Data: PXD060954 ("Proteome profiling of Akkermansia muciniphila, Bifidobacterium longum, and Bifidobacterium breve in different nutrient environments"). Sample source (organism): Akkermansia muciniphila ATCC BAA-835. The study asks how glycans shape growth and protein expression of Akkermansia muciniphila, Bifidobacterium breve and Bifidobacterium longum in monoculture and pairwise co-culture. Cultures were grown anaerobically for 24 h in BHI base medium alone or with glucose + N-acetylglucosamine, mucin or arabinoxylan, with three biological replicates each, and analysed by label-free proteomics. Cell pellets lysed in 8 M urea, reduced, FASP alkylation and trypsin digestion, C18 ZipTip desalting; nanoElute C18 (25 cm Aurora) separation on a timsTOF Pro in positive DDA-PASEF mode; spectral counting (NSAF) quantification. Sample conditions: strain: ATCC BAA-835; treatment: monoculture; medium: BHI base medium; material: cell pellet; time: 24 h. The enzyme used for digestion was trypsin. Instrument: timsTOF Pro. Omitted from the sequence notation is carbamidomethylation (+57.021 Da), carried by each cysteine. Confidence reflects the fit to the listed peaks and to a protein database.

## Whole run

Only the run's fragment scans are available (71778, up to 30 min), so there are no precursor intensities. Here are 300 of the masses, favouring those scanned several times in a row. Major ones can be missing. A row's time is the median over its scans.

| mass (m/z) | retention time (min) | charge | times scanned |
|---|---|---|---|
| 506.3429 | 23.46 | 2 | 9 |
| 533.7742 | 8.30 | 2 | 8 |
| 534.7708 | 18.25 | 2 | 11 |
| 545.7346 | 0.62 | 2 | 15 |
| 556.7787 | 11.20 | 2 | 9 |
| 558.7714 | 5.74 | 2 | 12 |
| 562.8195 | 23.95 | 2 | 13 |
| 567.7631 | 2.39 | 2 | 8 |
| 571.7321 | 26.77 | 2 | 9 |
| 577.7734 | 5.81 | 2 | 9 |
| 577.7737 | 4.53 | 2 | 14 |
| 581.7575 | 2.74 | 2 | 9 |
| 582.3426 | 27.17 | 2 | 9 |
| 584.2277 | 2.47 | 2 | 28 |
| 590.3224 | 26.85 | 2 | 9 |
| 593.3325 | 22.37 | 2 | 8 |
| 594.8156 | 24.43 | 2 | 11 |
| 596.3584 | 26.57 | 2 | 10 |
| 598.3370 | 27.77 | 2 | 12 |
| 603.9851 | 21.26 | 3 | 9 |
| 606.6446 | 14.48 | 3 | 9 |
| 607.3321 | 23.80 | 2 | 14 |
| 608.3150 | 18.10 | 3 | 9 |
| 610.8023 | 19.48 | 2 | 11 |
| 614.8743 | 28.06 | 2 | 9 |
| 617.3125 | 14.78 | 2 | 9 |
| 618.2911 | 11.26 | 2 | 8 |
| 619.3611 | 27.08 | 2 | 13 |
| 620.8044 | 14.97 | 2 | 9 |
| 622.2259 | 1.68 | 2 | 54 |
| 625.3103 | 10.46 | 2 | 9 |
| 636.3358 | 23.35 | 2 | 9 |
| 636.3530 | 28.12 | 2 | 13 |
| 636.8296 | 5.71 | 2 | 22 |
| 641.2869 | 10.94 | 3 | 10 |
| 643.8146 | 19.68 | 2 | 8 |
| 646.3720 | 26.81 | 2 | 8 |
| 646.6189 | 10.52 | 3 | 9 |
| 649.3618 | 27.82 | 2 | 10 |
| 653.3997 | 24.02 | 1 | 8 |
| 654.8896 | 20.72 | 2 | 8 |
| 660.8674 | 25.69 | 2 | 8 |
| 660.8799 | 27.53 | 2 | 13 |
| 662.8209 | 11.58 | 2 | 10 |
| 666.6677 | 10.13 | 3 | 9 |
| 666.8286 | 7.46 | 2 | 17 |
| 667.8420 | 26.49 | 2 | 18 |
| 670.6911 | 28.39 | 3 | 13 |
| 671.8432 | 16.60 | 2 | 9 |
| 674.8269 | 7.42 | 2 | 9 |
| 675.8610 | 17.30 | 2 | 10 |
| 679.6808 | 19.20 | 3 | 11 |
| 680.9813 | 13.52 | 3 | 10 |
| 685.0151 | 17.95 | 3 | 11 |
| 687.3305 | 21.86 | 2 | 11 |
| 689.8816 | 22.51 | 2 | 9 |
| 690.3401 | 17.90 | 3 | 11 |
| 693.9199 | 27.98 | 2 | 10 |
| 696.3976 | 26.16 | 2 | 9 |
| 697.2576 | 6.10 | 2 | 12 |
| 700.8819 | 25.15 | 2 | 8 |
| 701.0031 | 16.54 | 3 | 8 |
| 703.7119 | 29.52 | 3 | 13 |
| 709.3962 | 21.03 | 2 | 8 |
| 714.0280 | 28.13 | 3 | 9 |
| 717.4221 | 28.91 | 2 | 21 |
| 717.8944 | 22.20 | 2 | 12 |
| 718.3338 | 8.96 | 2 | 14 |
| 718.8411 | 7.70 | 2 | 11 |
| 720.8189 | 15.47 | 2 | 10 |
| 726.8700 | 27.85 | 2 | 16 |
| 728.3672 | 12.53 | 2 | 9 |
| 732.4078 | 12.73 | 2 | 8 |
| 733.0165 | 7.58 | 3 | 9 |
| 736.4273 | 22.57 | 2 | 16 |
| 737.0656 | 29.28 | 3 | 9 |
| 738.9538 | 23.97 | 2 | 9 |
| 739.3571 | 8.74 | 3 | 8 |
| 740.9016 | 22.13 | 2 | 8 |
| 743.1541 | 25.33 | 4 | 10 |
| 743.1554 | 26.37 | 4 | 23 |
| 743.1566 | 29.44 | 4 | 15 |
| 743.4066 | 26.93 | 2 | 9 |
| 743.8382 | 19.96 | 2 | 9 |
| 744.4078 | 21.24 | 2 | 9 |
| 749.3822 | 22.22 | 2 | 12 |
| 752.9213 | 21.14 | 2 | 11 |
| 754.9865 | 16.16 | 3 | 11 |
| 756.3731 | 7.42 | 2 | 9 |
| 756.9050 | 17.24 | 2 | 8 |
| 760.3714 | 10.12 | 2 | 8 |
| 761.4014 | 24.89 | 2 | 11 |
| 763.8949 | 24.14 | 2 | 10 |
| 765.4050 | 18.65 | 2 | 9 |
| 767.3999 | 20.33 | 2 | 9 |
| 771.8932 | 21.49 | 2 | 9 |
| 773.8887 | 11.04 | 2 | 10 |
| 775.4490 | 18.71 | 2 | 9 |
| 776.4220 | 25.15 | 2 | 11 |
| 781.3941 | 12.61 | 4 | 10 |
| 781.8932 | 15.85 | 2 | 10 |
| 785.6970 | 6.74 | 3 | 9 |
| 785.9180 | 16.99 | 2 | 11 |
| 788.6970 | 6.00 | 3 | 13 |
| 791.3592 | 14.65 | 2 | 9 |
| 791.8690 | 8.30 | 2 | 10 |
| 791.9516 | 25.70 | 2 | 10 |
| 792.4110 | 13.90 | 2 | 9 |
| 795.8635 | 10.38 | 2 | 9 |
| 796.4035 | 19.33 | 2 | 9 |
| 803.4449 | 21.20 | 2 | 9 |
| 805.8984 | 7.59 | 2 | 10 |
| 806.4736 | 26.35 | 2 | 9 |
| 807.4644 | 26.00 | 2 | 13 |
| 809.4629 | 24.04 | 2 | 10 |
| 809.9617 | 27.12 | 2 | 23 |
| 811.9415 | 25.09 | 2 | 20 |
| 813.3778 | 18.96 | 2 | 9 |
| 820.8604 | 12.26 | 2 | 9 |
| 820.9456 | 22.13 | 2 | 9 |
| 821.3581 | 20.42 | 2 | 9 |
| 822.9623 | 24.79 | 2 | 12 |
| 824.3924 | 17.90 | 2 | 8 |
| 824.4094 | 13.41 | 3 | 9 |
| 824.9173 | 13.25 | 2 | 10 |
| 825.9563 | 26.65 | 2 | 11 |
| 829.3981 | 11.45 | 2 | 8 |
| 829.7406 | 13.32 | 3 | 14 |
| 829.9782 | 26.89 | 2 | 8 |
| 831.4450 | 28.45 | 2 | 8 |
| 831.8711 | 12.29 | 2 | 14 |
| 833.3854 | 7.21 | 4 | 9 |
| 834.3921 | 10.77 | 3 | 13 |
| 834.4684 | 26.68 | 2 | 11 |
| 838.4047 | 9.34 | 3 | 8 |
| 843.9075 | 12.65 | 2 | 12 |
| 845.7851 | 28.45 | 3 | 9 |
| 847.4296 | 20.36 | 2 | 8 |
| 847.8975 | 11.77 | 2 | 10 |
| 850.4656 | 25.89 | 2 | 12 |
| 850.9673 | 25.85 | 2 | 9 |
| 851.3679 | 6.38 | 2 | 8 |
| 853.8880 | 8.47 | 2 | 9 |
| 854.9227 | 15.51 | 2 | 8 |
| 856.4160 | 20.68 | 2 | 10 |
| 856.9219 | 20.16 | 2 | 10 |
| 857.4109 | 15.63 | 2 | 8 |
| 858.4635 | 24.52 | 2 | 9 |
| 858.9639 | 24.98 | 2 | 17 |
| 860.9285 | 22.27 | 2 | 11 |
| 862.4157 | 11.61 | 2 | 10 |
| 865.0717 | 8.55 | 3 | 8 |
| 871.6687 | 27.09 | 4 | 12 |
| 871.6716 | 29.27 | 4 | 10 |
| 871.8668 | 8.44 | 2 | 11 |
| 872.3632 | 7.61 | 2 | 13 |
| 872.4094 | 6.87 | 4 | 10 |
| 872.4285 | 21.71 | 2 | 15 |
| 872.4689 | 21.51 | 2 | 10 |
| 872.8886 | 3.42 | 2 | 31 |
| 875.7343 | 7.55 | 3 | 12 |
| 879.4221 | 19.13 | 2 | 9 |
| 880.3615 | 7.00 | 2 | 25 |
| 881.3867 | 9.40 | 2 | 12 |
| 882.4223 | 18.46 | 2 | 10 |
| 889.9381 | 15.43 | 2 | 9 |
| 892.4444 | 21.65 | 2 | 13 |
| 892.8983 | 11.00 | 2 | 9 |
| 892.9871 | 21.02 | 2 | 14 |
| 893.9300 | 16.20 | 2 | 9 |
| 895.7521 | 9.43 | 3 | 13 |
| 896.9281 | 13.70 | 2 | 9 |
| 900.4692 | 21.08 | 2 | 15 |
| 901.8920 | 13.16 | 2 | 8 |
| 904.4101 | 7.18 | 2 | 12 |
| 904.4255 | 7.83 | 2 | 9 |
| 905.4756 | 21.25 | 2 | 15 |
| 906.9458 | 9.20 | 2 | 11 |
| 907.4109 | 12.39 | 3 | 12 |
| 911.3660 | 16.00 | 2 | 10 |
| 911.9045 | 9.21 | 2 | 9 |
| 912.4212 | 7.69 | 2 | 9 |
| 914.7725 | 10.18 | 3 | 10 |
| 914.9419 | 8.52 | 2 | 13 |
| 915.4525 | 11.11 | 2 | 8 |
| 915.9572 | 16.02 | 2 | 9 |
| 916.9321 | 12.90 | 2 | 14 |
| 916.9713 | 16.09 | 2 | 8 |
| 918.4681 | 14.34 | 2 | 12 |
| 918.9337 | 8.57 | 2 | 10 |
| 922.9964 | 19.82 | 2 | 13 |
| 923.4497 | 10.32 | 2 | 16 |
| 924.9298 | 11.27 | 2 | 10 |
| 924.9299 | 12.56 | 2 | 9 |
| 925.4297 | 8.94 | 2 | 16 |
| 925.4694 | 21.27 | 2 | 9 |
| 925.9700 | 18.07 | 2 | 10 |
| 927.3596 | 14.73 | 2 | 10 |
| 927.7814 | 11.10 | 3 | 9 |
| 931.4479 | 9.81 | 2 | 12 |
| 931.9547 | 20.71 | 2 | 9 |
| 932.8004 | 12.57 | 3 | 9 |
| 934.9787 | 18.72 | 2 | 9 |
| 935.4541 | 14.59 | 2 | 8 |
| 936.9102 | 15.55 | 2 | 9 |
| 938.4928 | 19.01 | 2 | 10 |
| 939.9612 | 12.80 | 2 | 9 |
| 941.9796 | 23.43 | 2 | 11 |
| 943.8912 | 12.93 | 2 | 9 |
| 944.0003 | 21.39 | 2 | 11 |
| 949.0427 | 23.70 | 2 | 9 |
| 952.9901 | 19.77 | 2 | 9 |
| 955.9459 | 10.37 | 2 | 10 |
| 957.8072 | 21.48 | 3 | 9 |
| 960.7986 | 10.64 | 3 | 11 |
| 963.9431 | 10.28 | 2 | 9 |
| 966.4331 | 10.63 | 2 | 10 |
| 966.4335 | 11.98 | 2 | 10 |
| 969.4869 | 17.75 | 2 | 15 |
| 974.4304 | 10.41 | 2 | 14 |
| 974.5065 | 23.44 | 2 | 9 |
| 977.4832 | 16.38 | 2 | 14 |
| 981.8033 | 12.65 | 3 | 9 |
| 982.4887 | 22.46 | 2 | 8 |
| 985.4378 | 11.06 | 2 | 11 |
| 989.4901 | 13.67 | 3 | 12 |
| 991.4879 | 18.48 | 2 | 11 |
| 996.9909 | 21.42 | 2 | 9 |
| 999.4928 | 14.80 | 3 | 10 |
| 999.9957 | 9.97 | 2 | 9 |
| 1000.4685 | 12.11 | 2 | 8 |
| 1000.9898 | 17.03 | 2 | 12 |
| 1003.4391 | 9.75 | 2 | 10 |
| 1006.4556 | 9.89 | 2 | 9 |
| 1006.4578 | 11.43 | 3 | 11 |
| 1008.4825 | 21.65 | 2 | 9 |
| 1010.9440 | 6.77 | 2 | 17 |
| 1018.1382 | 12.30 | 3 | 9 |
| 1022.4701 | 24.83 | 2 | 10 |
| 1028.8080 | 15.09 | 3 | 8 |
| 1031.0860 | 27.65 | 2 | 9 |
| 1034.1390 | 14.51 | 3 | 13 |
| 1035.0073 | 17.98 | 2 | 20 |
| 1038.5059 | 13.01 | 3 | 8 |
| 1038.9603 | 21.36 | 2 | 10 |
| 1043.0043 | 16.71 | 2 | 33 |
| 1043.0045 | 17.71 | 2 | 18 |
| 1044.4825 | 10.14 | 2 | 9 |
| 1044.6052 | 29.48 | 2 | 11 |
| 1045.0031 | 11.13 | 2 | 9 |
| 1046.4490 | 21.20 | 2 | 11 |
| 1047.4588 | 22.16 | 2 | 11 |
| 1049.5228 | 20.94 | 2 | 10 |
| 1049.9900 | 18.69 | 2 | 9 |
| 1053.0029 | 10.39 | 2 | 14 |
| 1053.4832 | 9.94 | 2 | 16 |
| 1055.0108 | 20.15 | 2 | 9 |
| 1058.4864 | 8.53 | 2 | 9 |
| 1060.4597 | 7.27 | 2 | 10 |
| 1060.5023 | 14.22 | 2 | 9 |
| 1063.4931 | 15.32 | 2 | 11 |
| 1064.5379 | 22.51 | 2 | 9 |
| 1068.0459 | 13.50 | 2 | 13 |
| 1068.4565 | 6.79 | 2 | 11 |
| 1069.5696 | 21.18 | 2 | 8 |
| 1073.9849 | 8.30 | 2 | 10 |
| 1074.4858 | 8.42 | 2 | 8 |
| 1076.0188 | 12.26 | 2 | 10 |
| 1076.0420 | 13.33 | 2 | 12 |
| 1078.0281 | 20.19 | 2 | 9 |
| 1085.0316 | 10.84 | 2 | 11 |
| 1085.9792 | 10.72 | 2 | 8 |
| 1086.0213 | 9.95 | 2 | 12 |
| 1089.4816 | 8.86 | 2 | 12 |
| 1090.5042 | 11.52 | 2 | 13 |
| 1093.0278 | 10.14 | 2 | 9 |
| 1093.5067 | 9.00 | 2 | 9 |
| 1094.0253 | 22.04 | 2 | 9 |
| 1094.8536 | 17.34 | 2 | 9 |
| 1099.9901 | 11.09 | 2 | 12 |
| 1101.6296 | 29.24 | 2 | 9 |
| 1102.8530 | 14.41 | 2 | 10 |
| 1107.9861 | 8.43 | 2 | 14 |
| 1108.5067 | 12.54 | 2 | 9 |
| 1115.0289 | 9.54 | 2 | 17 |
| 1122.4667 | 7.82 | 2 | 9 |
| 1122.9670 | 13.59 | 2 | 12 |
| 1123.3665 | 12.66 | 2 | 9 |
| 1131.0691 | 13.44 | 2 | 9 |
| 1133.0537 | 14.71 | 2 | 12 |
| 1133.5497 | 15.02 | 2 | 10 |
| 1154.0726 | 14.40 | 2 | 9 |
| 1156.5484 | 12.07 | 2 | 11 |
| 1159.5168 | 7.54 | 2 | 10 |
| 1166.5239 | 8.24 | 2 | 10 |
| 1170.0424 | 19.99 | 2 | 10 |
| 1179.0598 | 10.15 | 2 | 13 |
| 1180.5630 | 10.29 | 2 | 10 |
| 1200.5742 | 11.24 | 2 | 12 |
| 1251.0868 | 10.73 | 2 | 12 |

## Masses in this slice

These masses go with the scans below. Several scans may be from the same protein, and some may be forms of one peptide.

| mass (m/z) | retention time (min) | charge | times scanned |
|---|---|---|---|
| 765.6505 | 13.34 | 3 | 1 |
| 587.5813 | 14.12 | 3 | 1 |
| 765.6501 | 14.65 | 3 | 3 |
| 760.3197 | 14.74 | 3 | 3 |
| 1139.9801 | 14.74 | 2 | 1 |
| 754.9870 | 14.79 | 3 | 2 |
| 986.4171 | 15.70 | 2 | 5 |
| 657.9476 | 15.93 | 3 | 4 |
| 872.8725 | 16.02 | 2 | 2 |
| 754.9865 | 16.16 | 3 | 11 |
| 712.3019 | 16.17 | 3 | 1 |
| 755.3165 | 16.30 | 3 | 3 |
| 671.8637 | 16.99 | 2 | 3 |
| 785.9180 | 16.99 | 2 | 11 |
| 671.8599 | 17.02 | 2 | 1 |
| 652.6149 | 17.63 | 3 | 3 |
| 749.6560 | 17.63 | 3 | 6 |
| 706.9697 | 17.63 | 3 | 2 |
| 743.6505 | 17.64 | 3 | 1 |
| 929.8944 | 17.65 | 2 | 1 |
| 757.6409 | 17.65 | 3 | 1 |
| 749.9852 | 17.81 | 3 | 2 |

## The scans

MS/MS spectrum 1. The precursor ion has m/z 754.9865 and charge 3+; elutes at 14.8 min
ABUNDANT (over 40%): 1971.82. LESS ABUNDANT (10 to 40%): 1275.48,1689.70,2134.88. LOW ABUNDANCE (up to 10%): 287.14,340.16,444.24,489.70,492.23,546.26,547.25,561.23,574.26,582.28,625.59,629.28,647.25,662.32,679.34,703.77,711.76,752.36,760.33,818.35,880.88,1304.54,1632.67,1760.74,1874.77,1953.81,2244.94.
Assignment: GAYPNAGPIEWDSEM(ox)HGMER
Reliability: 0.95
Fragment assignments:
y4: 492.23
y5: 629.28
y10²⁺: 647.25
y11²⁺: 711.76
y13: 1632.67
y14: 1689.70
y15: 1760.74
y15²⁺: 880.88
y16: 1874.77
y17: 1971.82
y18: 2134.88
b6: 574.26
y10-H2O: 1275.48
y17-H2O: 1953.81

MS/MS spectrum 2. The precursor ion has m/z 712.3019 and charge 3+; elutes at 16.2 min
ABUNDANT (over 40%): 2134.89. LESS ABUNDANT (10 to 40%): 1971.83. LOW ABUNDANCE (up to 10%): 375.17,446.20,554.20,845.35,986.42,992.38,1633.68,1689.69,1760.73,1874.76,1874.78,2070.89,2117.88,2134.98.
Against scan 1, the neutral mass is about 128.05 Da lighter. Recurring here: that scan's y14, y15, y16 and y17. Moved by the same mass: scan 1's b6 to 446.20 (b4 here).
Assignment: YPNAGPIEWDSEM(ox)HGMER
Reliability: 0.50
Close rivals: YPNAGPIEWDSEMHGM(ox)ER 0.35
Fragment assignments (first sequence):
y8: 992.38
y14: 1689.69
y14²⁺: 845.35
y15: 1760.73
y16: 1874.78
y17: 1971.83
y17²⁺: 986.42
b3: 375.17
b4: 446.20
parent: 2134.89

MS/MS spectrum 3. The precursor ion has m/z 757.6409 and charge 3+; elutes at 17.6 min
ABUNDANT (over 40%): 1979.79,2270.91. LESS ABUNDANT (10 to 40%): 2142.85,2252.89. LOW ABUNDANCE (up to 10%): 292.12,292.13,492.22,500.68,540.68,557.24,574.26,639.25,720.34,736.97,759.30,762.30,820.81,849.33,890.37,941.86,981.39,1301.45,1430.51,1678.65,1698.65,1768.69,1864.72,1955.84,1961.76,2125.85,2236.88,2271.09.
Assignment: GAYPNAGPIEWDSEMHGMER plus an aluminium ion in place of three protons (+23.958 Da), site not determined
Reliability: 0.40
Fragment assignments:
y4: 492.22
y10: 1301.45
y11: 1430.51
y13²⁺: 820.81
y14²⁺: 849.33
y15: 1768.69
y16²⁺: 941.86
y17: 1979.79
y18: 2142.85
b3: 292.13
b6: 574.26
y16-H2O: 1864.72
y17-H2O: 1961.76
y17-H2O²⁺: 981.39
y18-NH3: 2125.85
b6-NH3: 557.24
parent: 2270.91

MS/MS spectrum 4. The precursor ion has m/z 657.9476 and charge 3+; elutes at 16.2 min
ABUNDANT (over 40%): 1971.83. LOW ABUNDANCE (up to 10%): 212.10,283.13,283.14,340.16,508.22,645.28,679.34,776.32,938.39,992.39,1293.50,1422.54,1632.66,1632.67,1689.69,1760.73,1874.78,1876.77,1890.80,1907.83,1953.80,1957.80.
Against scan 1, the neutral mass is about 291.12 Da lighter. Shared peaks include scan 1's y13, y14, y15 and y16. Moved by the same mass: scan 1's b6 to 283.14 (b3 here).
Assignment: PNAGPIEWDSEMHGM(ox)ER
Reliability: 0.99
Fragment assignments:
y4: 508.22
y5: 645.28
y6: 776.32
y8: 992.39
y10: 1293.50
y11: 1422.54
y13: 1632.67
y14: 1689.69
y15: 1760.73
y16: 1874.78
b2: 212.10
b3: 283.14
b4: 340.16
b7: 679.34
parent: 1971.83

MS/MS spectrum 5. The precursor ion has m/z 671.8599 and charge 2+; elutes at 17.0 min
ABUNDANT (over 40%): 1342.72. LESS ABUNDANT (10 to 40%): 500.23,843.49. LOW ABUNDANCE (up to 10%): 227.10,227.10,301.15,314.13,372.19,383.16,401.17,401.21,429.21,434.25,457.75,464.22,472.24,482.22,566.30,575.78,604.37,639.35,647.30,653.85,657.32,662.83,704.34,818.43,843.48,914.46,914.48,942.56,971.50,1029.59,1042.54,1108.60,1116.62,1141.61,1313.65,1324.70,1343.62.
Assignment: PESSVPAAAVSSIK
Reliability: 0.90
Fragment assignments:
y6: 604.37
y9: 843.49
y10: 942.56
y11: 1029.59
y12: 1116.62
b2: 227.10
b3: 314.13
b4: 401.17
b5: 500.23
b4-H2O: 383.16
b5-H2O: 482.22
a5: 472.24
parent: 1342.72

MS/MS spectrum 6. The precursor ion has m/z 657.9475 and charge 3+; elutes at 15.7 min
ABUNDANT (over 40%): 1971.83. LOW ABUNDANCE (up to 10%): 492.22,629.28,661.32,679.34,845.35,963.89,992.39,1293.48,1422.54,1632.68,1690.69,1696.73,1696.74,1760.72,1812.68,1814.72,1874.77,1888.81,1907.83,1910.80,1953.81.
Same precursor as scan 4 and at about the same time. A modification may sit on another residue here, which would move the fragments between the two sites. Shared peaks include scan 4's b7, y8, y10, y11, y13, y15 and y16.
Assignment: PNAGPIEWDSEM(ox)HGMER
Reliability: 0.98
Fragment assignments:
y4: 492.22
y5: 629.28
y8: 992.39
y10: 1293.48
y11: 1422.54
y13: 1632.68
y14²⁺: 845.35
y15: 1760.72
y16: 1874.77
b7: 679.34
y15-CH4SO: 1696.74
parent: 1971.83

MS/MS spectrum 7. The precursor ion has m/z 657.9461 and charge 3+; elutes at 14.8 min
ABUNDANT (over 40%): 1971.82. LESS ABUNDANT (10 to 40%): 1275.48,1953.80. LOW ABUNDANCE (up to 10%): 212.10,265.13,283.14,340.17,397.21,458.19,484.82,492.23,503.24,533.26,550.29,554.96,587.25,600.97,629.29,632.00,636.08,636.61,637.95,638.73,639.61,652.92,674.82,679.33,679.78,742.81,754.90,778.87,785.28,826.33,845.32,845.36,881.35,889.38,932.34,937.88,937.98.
Same precursor as scan 6. A modification may sit on another residue here, which would move the fragments between the two sites. The peaks in common include that scan's b7, y4, y5 and y14²⁺.
Assignment: PNAGPIEW(ox)DSEMHGMER
Reliability: 0.55
Close rivals: PNAGPIEWDSEM(ox)HGMER 0.40
Fragment assignments (first sequence):
y4: 492.23
y5: 629.29
y7: 889.38
y14²⁺: 845.36
y16²⁺: 937.88
b2: 212.10
b3: 283.14
b4: 340.17
b6: 550.29
b7: 679.33
y10-H2O: 1275.48
y10-NH3²⁺: 638.73
b3-H2O: 265.13
b6-NH3: 533.26
b15-NH3²⁺: 826.33
internal GPIE: 397.21

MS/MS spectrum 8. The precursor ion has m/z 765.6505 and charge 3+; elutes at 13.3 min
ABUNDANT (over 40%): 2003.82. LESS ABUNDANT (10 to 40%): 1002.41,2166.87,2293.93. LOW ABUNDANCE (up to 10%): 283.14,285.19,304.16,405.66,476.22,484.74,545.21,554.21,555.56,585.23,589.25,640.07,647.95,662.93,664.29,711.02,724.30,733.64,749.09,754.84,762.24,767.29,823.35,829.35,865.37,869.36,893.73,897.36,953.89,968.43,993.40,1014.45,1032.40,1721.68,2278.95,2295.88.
Assignment: GAYPNAGPIEW(diox)DSEM(ox)HGMER
Reliability: 0.25
Close rivals: GAYPNAGPIEW(diox)DSEMHGM(ox)ER 0.10
Fragment assignments (first sequence):
y2: 304.16
y9²⁺: 554.21
y14: 1721.68
y16²⁺: 953.89
y17: 2003.82
y17²⁺: 1002.41
y18: 2166.87
y17-H2O²⁺: 993.40
internal PNA: 283.14

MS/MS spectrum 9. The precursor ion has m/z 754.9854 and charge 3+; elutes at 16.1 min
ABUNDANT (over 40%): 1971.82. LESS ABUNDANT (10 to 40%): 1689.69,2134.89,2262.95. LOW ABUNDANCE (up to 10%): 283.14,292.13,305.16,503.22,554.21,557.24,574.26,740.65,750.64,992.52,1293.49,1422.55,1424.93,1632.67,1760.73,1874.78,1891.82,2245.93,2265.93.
The same precursor as scan 1. The peaks in common include that scan's b6, y13, y14, y15, y16, y17 and y18.
Assignment: GAYPNAGPIEWDSEM(ox)HGMER
Reliability: 0.50
Close rivals: GAYPNAGPIEWDSEMHGM(ox)ER 0.40
Fragment assignments (first sequence):
y9²⁺: 554.21
y10: 1293.49
y13: 1632.67
y14: 1689.69
y15: 1760.73
y16: 1874.78
y17: 1971.82
y18: 2134.89
b5: 503.22
b6: 574.26
b6-NH3: 557.24
parent: 2262.95

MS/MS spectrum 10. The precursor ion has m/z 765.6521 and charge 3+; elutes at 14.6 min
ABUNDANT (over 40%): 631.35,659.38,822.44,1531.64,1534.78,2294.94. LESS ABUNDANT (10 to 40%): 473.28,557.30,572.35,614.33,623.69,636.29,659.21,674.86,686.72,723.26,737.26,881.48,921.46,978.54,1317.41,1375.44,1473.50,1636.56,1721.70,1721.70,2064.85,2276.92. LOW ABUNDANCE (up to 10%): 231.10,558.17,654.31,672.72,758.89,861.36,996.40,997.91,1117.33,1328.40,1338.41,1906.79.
Assignment: none found

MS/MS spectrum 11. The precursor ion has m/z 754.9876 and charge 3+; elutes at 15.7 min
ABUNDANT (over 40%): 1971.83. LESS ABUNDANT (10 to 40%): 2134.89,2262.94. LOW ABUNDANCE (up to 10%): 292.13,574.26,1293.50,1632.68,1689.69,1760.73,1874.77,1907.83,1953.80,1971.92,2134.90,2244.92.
Assignment: GAYPNAGPIEWDSEM(ox)HGMER
Reliability: 0.50
Close rivals: GAYPNAGPIEWDSEMHGM(ox)ER 0.40
Fragment assignments (first sequence):
y10: 1293.50
y13: 1632.68
y14: 1689.69
y15: 1760.73
y16: 1874.77
y17: 1971.83
y18: 2134.89
b3: 292.13
b6: 574.26
y17-CH4SO: 1907.83
y17-H2O: 1953.80
parent: 2262.94

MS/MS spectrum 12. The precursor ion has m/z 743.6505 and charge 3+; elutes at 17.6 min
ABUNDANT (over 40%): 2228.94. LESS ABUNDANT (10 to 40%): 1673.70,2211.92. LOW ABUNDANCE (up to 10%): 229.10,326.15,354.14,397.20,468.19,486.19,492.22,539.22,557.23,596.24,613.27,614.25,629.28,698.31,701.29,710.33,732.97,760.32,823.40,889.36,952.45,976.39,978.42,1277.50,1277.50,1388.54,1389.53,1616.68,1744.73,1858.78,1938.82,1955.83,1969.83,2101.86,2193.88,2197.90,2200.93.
Assignment: not identified

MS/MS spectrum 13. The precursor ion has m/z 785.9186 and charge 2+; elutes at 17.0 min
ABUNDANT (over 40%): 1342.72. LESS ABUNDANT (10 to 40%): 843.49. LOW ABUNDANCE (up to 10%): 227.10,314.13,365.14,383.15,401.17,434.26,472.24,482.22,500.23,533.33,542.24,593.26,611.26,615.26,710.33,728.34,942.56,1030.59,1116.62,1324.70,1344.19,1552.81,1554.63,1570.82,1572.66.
Compared with scan 5, the neutral mass is about 228.12 Da heavier. The peaks in common include that scan's y9, y10 and y12. Moved by the same mass: scan 5's b3 to 542.24 (b5 here), b5 to 728.34 (b7 here).
Assignment: DIPESSVPAAAVSSIK
Reliability: 0.90
Fragment assignments:
y4: 434.26
y5: 533.33
y9: 843.49
y10: 942.56
y12: 1116.62
y14: 1342.72
b5: 542.24
b7: 728.34
y14-H2O: 1324.70
b6-H2O: 611.26
b7-H2O: 710.33
parent: 1570.82
internal PE: 227.10
internal PES: 314.13
internal PESS: 401.17
internal PESSV: 500.23

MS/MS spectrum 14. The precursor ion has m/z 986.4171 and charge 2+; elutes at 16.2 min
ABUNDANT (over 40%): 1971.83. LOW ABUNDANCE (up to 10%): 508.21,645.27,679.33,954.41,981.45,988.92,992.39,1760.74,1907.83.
Same neutral mass as scan 6, at another charge and at about the same time. A modification may sit on another residue here, which would move the fragments between the two sites. The peaks in common include that scan's b7, y8 and y15.
Assignment: PNAGPIEWDSEMHGM(ox)ER
Reliability: 0.70
Close rivals: PNAGPIEWDSEM(ox)HGMER 0.15
Fragment assignments (first sequence):
y5: 645.27
y8: 992.39
y15: 1760.74
b7: 679.33
parent: 1971.83

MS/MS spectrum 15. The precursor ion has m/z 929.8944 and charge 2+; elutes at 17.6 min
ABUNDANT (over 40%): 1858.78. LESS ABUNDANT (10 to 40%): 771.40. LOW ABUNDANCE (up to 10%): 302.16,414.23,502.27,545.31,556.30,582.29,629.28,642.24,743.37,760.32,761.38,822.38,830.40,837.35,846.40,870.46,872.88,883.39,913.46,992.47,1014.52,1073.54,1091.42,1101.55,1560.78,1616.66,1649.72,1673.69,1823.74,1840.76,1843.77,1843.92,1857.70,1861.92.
Assignment: NAGPIEWDSEMHGMER
Reliability: 0.90
Fragment assignments:
y5: 629.28
y6: 760.32
y9: 1091.42
y13: 1616.66
y14: 1673.69
y14²⁺: 837.35
y15²⁺: 872.88
b6: 582.29
b8: 883.39
parent: 1858.78

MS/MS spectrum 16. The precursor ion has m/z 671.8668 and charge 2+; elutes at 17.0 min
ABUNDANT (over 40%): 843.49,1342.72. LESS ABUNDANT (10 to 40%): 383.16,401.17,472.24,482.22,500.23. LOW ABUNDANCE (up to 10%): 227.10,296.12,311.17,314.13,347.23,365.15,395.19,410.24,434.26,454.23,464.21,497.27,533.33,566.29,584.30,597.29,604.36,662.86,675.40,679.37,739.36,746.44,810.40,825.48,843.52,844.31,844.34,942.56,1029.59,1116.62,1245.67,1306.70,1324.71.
Same precursor as scan 5 and at about the same time. Shared peaks include scan 5's b3, b4, b5, y6, y9, y10, y11 and y12.
Assignment: PESSVPAAAVSSIK
Reliability: 0.90
Fragment assignments:
y3: 347.23
y4: 434.26
y5: 533.33
y6: 604.36
y7: 675.40
y8: 746.44
y9: 843.49
y10: 942.56
y11: 1029.59
y12: 1116.62
y13: 1245.67
b2: 227.10
b3: 314.13
b4: 401.17
b5: 500.23
b6: 597.29
b8: 739.36
b9: 810.40
y9-H2O: 825.48
b3-H2O: 296.12
b4-H2O: 383.16
b5-H2O: 482.22
a5: 472.24
parent-H2O²⁺: 662.86
parent: 1342.72
internal PAAA: 311.17
internal PAAAV: 410.24
internal PAAAVS: 497.27

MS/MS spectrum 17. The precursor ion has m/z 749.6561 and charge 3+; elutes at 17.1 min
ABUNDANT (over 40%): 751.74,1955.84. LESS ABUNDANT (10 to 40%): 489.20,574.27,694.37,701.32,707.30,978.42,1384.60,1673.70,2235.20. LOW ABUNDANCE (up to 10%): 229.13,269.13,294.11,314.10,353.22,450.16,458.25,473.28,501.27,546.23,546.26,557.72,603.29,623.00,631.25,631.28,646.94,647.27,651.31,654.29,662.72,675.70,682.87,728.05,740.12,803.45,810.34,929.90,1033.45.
Compared with scan 1, this peptide measures about 15.99 Da lighter. Recurring here: that scan's b6. Shifted by that mass: scan 1's y14 to 1673.70, y17 to 1955.84.
Assignment: GAYPNAGPIEWDSEMHGMER
Reliability: 0.90
Fragment assignments:
y9²⁺: 546.23
y14: 1673.70
y16²⁺: 929.90
y17: 1955.84
y17²⁺: 978.42
b6: 574.27
b7: 631.28
a7: 603.29

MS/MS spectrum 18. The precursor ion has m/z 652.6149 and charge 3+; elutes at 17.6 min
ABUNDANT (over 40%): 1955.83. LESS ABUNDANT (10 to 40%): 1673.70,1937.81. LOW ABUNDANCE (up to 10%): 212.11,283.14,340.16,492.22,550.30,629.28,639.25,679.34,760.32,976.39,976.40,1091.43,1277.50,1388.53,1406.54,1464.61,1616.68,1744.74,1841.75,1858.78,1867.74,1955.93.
Against scan 6, this peptide measures about 16.00 Da lighter. Recurring here: that scan's b7, y4 and y5. Shifted by that mass: that scan's y8 to 976.40, y10 to 1277.50, y11 to 1406.54, y13 to 1616.68, y15 to 1744.74.
Assignment: PNAGPIEWDSEMHGMER
Reliability: 0.99
Fragment assignments:
y4: 492.22
y5: 629.28
y6: 760.32
y8: 976.40
y9: 1091.43
y10: 1277.50
y10²⁺: 639.25
y11: 1406.54
y13: 1616.68
y14: 1673.70
y15: 1744.74
y16: 1858.78
b3: 283.14
b4: 340.16
b6: 550.30
b7: 679.34
b13: 1464.61
y11-H2O: 1388.53
y16-NH3: 1841.75
parent: 1955.83

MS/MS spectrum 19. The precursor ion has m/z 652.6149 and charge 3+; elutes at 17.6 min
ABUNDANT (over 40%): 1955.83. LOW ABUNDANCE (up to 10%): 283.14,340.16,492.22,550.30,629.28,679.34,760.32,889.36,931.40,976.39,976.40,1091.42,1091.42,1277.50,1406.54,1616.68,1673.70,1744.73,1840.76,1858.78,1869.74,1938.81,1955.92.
The same precursor as scan 18 and at about the same time. The peaks in common include scan 18's y8, y9, y10, y11, y13, y14, y15 and y16.
Assignment: PNAGPIEWDSEMHGMER
Reliability: 0.99
Fragment assignments:
y4: 492.22
y5: 629.28
y6: 760.32
y7: 889.36
y8: 976.40
y9: 1091.42
y10: 1277.50
y11: 1406.54
y13: 1616.68
y14: 1673.70
y15: 1744.73
y16: 1858.78
b3: 283.14
b4: 340.16
b6: 550.30
b7: 679.34
y16-H2O: 1840.76
parent: 1955.83

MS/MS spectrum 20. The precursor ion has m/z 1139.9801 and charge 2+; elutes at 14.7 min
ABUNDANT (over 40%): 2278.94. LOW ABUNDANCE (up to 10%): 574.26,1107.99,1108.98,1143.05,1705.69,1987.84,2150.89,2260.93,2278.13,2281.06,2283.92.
Against scan 1, this peptide measures about 16.01 Da heavier. The peaks in common include that scan's b6. Moved by the same mass: scan 1's y14 to 1705.69, y17 to 1987.84, y18 to 2150.89.
Assignment: GAYPNAGPIEWDSEM(ox)HGM(ox)ER
Reliability: 0.60
Fragment assignments:
y14: 1705.69
y17: 1987.84
y18: 2150.89
b6: 574.26
parent-CH4SO²⁺: 1107.99
parent: 2278.94

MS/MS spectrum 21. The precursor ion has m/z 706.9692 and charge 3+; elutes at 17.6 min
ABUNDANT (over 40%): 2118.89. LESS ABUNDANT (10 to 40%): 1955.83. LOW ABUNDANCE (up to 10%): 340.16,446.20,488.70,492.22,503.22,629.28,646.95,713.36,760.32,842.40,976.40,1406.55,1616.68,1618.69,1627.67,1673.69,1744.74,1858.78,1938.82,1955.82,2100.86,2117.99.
Relative to scan 17, the neutral mass is about 128.06 Da lighter. Recurring here: scan 17's y14 and y17. Moved by the same mass: that scan's b6 to 446.20 (b4 here), b7 to 503.22 (b5 here).
Assignment: YPNAGPIEWDSEMHGMER
Reliability: 0.99
Fragment assignments:
y4: 492.22
y5: 629.28
y6: 760.32
y8: 976.40
y8²⁺: 488.70
y11: 1406.55
y13: 1616.68
y14: 1673.69
y15: 1744.74
y16: 1858.78
y17: 1955.83
b4: 446.20
b5: 503.22
b7: 713.36
b8: 842.40
b14: 1627.67
y17-NH3: 1938.82
parent: 2118.89
internal PNAG: 340.16

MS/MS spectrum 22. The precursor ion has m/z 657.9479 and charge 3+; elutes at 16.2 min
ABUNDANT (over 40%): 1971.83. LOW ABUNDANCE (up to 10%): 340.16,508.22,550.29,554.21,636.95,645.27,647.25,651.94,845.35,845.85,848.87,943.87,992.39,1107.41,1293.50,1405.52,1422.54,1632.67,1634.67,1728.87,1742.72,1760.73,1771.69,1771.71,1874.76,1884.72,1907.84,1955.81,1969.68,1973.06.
The same precursor as scan 4 and at about the same time. The peaks in common include scan 4's y4, y5, y8, y10, y11, y13, y15 and y16.
Assignment: PNAGPIEWDSEMHGM(ox)ER
Reliability: 0.99
Fragment assignments:
y4: 508.22
y5: 645.27
y8: 992.39
y9: 1107.41
y9²⁺: 554.21
y10: 1293.50
y10²⁺: 647.25
y11: 1422.54
y13: 1632.67
y14²⁺: 845.35
y15: 1760.73
y16: 1874.76
b4: 340.16
b6: 550.29
y11-NH3: 1405.52
y15-H2O: 1742.72
parent-H2O³⁺: 651.94
parent: 1971.83

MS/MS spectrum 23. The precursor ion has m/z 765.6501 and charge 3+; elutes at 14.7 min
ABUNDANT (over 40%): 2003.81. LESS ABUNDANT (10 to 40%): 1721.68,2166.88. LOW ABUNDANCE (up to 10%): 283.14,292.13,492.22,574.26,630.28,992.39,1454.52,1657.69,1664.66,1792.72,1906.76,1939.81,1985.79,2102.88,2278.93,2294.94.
Assignment: GAYPNAGPIEW(diox)DSEM(ox)HGMER
Reliability: 0.35
Fragment assignments:
y4: 492.22
y8: 992.39
y11: 1454.52
y13: 1664.66
y14: 1721.68
y15: 1792.72
y16: 1906.76
y17: 2003.81
y18: 2166.88
b3: 292.13
b6: 574.26
y14-CH4SO: 1657.69
y17-CH4SO: 1939.81
y17-H2O: 1985.79
y18-CH4SO: 2102.88
parent: 2294.94
internal PNA: 283.14

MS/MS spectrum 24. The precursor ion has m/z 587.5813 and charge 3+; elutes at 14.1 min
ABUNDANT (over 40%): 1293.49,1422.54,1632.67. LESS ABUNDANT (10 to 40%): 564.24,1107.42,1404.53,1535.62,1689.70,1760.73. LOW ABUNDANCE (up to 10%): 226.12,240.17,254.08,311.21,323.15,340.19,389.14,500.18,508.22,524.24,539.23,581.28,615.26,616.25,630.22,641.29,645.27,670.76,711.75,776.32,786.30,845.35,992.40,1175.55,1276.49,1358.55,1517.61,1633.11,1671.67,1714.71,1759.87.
Relative to scan 6, the neutral mass is about 211.10 Da lighter. Shared peaks include that scan's y8, y10, y11, y13 and y14²⁺.
Assignment: AGPIEWDSEMHGM(ox)ER
Reliability: 0.99
Fragment assignments:
y4: 508.22
y5: 645.27
y5²⁺: 323.15
y6: 776.32
y8: 992.40
y9: 1107.42
y10: 1293.49
y11: 1422.54
y12: 1535.62
y13: 1632.67
y14: 1689.70
y14²⁺: 845.35
b3: 226.12
y5-CH4SO: 581.28
y10-NH3: 1276.49
y11-CH4SO: 1358.55
y11-H2O: 1404.53
y12-H2O: 1517.61
y14-H2O: 1671.67
parent: 1760.73
internal PIE: 340.19
internal WDS: 389.14

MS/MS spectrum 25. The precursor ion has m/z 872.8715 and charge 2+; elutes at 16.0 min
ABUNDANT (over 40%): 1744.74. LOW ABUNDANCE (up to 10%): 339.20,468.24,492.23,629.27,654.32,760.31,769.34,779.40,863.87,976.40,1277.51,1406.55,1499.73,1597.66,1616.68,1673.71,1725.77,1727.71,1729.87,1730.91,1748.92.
Relative to scan 24, this peptide measures about 15.99 Da lighter. Shifted by that mass: that scan's y4 to 492.23, y5 to 629.27, y6 to 760.31, y8 to 976.40, y10 to 1277.51.
Assignment: AGPIEWDSEMHGMER
Reliability: 0.90
Fragment assignments:
y4: 492.23
y5: 629.27
y6: 760.31
y8: 976.40
y10: 1277.51
y11: 1406.55
y13: 1616.68
y14: 1673.71
b4: 339.20
b5: 468.24
b6: 654.32
b7: 769.34
parent-H2O²⁺: 863.87
parent: 1744.74

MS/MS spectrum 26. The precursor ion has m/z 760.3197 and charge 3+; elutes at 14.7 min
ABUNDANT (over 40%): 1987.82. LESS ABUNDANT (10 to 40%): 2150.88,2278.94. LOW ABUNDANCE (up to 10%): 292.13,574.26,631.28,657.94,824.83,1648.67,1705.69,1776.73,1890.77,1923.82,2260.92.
Against scan 1, the neutral mass is about 16.00 Da heavier. The peaks in common include scan 1's b6. Moved by the same mass: scan 1's y13 to 1648.67, y14 to 1705.69, y15 to 1776.73, y16 to 1890.77, y17 to 1987.82.
Assignment: GAYPNAGPIEWDSEM(ox)HGM(ox)ER
Reliability: 0.90
Fragment assignments:
y13: 1648.67
y13²⁺: 824.83
y14: 1705.69
y15: 1776.73
y16: 1890.77
y17: 1987.82
y18: 2150.88
b3: 292.13
b6: 574.26
b7: 631.28
y17-CH4SO: 1923.82
parent: 2278.94

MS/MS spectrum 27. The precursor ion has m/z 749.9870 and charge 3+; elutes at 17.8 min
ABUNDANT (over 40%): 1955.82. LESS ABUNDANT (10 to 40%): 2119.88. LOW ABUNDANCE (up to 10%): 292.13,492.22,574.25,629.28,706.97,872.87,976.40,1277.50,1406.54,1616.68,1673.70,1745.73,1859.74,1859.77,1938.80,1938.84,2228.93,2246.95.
Assignment: GAYPNAGPIEWDSEMHGMER selected as M+1
Reliability: 0.75
Close rivals: GAYPN(deam)AGPIEWDSEMHGMER 0.10
Fragment assignments (first sequence):
y4: 492.22
y5: 629.28
y8: 976.40
y10: 1277.50
y11: 1406.54
y13: 1616.68
y14: 1673.70
y15²⁺: 872.87
y17: 1955.82
y18³⁺: 706.97
b3: 292.13
b6: 574.25
y17-NH3: 1938.80
parent: 2246.95

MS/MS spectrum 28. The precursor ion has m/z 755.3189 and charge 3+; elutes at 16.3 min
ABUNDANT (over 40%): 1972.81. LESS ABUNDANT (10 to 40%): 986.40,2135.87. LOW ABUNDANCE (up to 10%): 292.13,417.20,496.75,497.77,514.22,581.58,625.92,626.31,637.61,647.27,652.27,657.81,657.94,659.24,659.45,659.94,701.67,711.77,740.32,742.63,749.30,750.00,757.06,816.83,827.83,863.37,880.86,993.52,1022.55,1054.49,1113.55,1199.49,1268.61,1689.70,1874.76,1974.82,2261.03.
Assignment: GAYPNAGPIEWDSEM(ox)HGMER selected as M+1
Reliability: 0.60
Fragment assignments:
y11²⁺: 711.77
y13²⁺: 816.83
y14: 1689.70
y15²⁺: 880.86
y16: 1874.76
y17²⁺: 986.40
y17³⁺: 657.94
b3: 292.13
y3-H2O: 417.20
parent-NH3³⁺: 749.30

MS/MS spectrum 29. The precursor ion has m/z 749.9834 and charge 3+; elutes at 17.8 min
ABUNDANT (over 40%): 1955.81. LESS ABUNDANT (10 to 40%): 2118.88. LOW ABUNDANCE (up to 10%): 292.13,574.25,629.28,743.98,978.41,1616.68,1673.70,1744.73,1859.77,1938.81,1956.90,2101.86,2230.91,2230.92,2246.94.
Assignment: GAYPNAGPIEWDSEMHGMER selected as M+1
Reliability: 0.65
Close rivals: GAYPN(deam)AGPIEWDSEMHGMER 0.25
Fragment assignments (first sequence):
y5: 629.28
y13: 1616.68
y14: 1673.70
y15: 1744.73
y17: 1955.81
y17²⁺: 978.41
y18: 2118.88
b3: 292.13
b6: 574.25
y17-NH3: 1938.81
y18-NH3: 2101.86
parent-NH3³⁺: 743.98
parent: 2246.94

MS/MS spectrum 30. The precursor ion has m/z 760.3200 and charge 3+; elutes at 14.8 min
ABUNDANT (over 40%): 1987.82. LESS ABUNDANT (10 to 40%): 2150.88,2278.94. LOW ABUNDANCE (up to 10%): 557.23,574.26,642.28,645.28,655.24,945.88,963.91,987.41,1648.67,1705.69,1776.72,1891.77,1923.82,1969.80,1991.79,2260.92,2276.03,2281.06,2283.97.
The same precursor as scan 26 and at about the same time. Shared peaks include that scan's b6, y13, y14, y15, y17 and y18.
Assignment: GAYPNAGPIEWDSEM(ox)HGM(ox)ER
Reliability: 0.90
Fragment assignments:
y5: 645.28
y13: 1648.67
y14: 1705.69
y15: 1776.72
y16²⁺: 945.88
y17: 1987.82
y18: 2150.88
b6: 574.26
y17-CH4SO: 1923.82
y17-H2O: 1969.80
b6-NH3: 557.23
parent: 2278.94

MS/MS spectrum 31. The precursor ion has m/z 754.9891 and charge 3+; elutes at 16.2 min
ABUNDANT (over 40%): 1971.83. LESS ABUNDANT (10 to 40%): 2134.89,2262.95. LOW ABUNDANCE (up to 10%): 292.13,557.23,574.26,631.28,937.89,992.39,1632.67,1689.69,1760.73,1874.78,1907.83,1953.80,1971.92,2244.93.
The same precursor as scan 1. Recurring here: scan 1's b6, y13, y14, y15, y16, y17 and y18.
Assignment: GAYPNAGPIEWDSEM(ox)HGMER
Reliability: 0.50
Close rivals: GAYPNAGPIEWDSEMHGM(ox)ER 0.40
Fragment assignments (first sequence):
y8: 992.39
y13: 1632.67
y14: 1689.69
y15: 1760.73
y16: 1874.78
y16²⁺: 937.89
y17: 1971.83
y18: 2134.89
b3: 292.13
b6: 574.26
b7: 631.28
y17-CH4SO: 1907.83
y17-H2O: 1953.80
b6-NH3: 557.23
parent: 2262.95

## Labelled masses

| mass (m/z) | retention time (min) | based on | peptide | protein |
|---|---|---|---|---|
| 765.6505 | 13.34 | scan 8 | GAYPNAGPIEW(diox)DSEM(ox)HGMER (only a guess) | Uncharacterized protein (B2UKV9), if the peptide is right |
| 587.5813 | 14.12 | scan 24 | AGPIEWDSEMHGM(ox)ER | Uncharacterized protein (B2UKV9) |
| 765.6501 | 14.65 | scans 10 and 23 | GAYPNAGPIEW(diox)DSEM(ox)HGMER (only a guess) | Uncharacterized protein (B2UKV9), if the peptide is right |
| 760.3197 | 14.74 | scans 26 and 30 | GAYPNAGPIEWDSEM(ox)HGM(ox)ER | Uncharacterized protein (B2UKV9) |
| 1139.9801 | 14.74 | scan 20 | GAYPNAGPIEWDSEM(ox)HGM(ox)ER (uncertain) | Uncharacterized protein (B2UKV9), if the peptide is right |
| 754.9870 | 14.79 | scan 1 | GAYPNAGPIEWDSEM(ox)HGMER | Uncharacterized protein (B2UKV9) |
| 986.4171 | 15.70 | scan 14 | PNAGPIEWDSEMHGM(ox)ER (site uncertain) | Uncharacterized protein (B2UKV9) |
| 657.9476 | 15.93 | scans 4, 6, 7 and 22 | PNAGPIEWDSEMHGM(ox)ER | Uncharacterized protein (B2UKV9) |
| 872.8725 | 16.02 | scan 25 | AGPIEWDSEMHGMER | Uncharacterized protein (B2UKV9) |
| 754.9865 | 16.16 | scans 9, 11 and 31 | GAYPNAGPIEWDSEM(ox)HGMER (site uncertain) | Uncharacterized protein (B2UKV9) |
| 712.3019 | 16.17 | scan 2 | YPNAGPIEWDSEM(ox)HGMER (site uncertain) | Uncharacterized protein (B2UKV9) |
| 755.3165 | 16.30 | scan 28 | GAYPNAGPIEWDSEM(ox)HGMER selected as M+1 (uncertain) | Uncharacterized protein (B2UKV9), if the peptide is right |
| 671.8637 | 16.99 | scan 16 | PESSVPAAAVSSIK | Uncharacterized protein (B2UKV9) |
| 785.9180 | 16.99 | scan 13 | DIPESSVPAAAVSSIK | Uncharacterized protein (B2UKV9) |
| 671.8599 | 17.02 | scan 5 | PESSVPAAAVSSIK | Uncharacterized protein (B2UKV9) |
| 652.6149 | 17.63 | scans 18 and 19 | PNAGPIEWDSEMHGMER | Uncharacterized protein (B2UKV9) |
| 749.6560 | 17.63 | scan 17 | GAYPNAGPIEWDSEMHGMER | Uncharacterized protein (B2UKV9) |
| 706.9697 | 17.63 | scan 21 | YPNAGPIEWDSEMHGMER | Uncharacterized protein (B2UKV9) |
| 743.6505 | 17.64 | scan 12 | unknown | - |
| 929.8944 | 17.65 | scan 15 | NAGPIEWDSEMHGMER | Uncharacterized protein (B2UKV9) |
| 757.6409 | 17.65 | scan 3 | GAYPNAGPIEWDSEMHGMER with an aluminium ion in place of three protons (+23.958 Da) (unlocalised) (only a guess) | Uncharacterized protein (B2UKV9), if the peptide is right |
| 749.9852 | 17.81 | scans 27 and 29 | GAYPNAGPIEWDSEMHGMER selected as M+1 (uncertain) | Uncharacterized protein (B2UKV9) |

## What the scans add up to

- Scans 1, 2, 4, 5, 6, 7, 9, 11, 13, 14, 15, 16, 17, 18, 19, 21, 22, 24, 25, 26, 27, 29, 30 and 31: 7 peptides of Uncharacterized protein (Amuc_1409, B2UKV9). These scans cover residues 23-58 of its 150 residues. Scans 3, 8, 20, 23 and 28 may belong here too.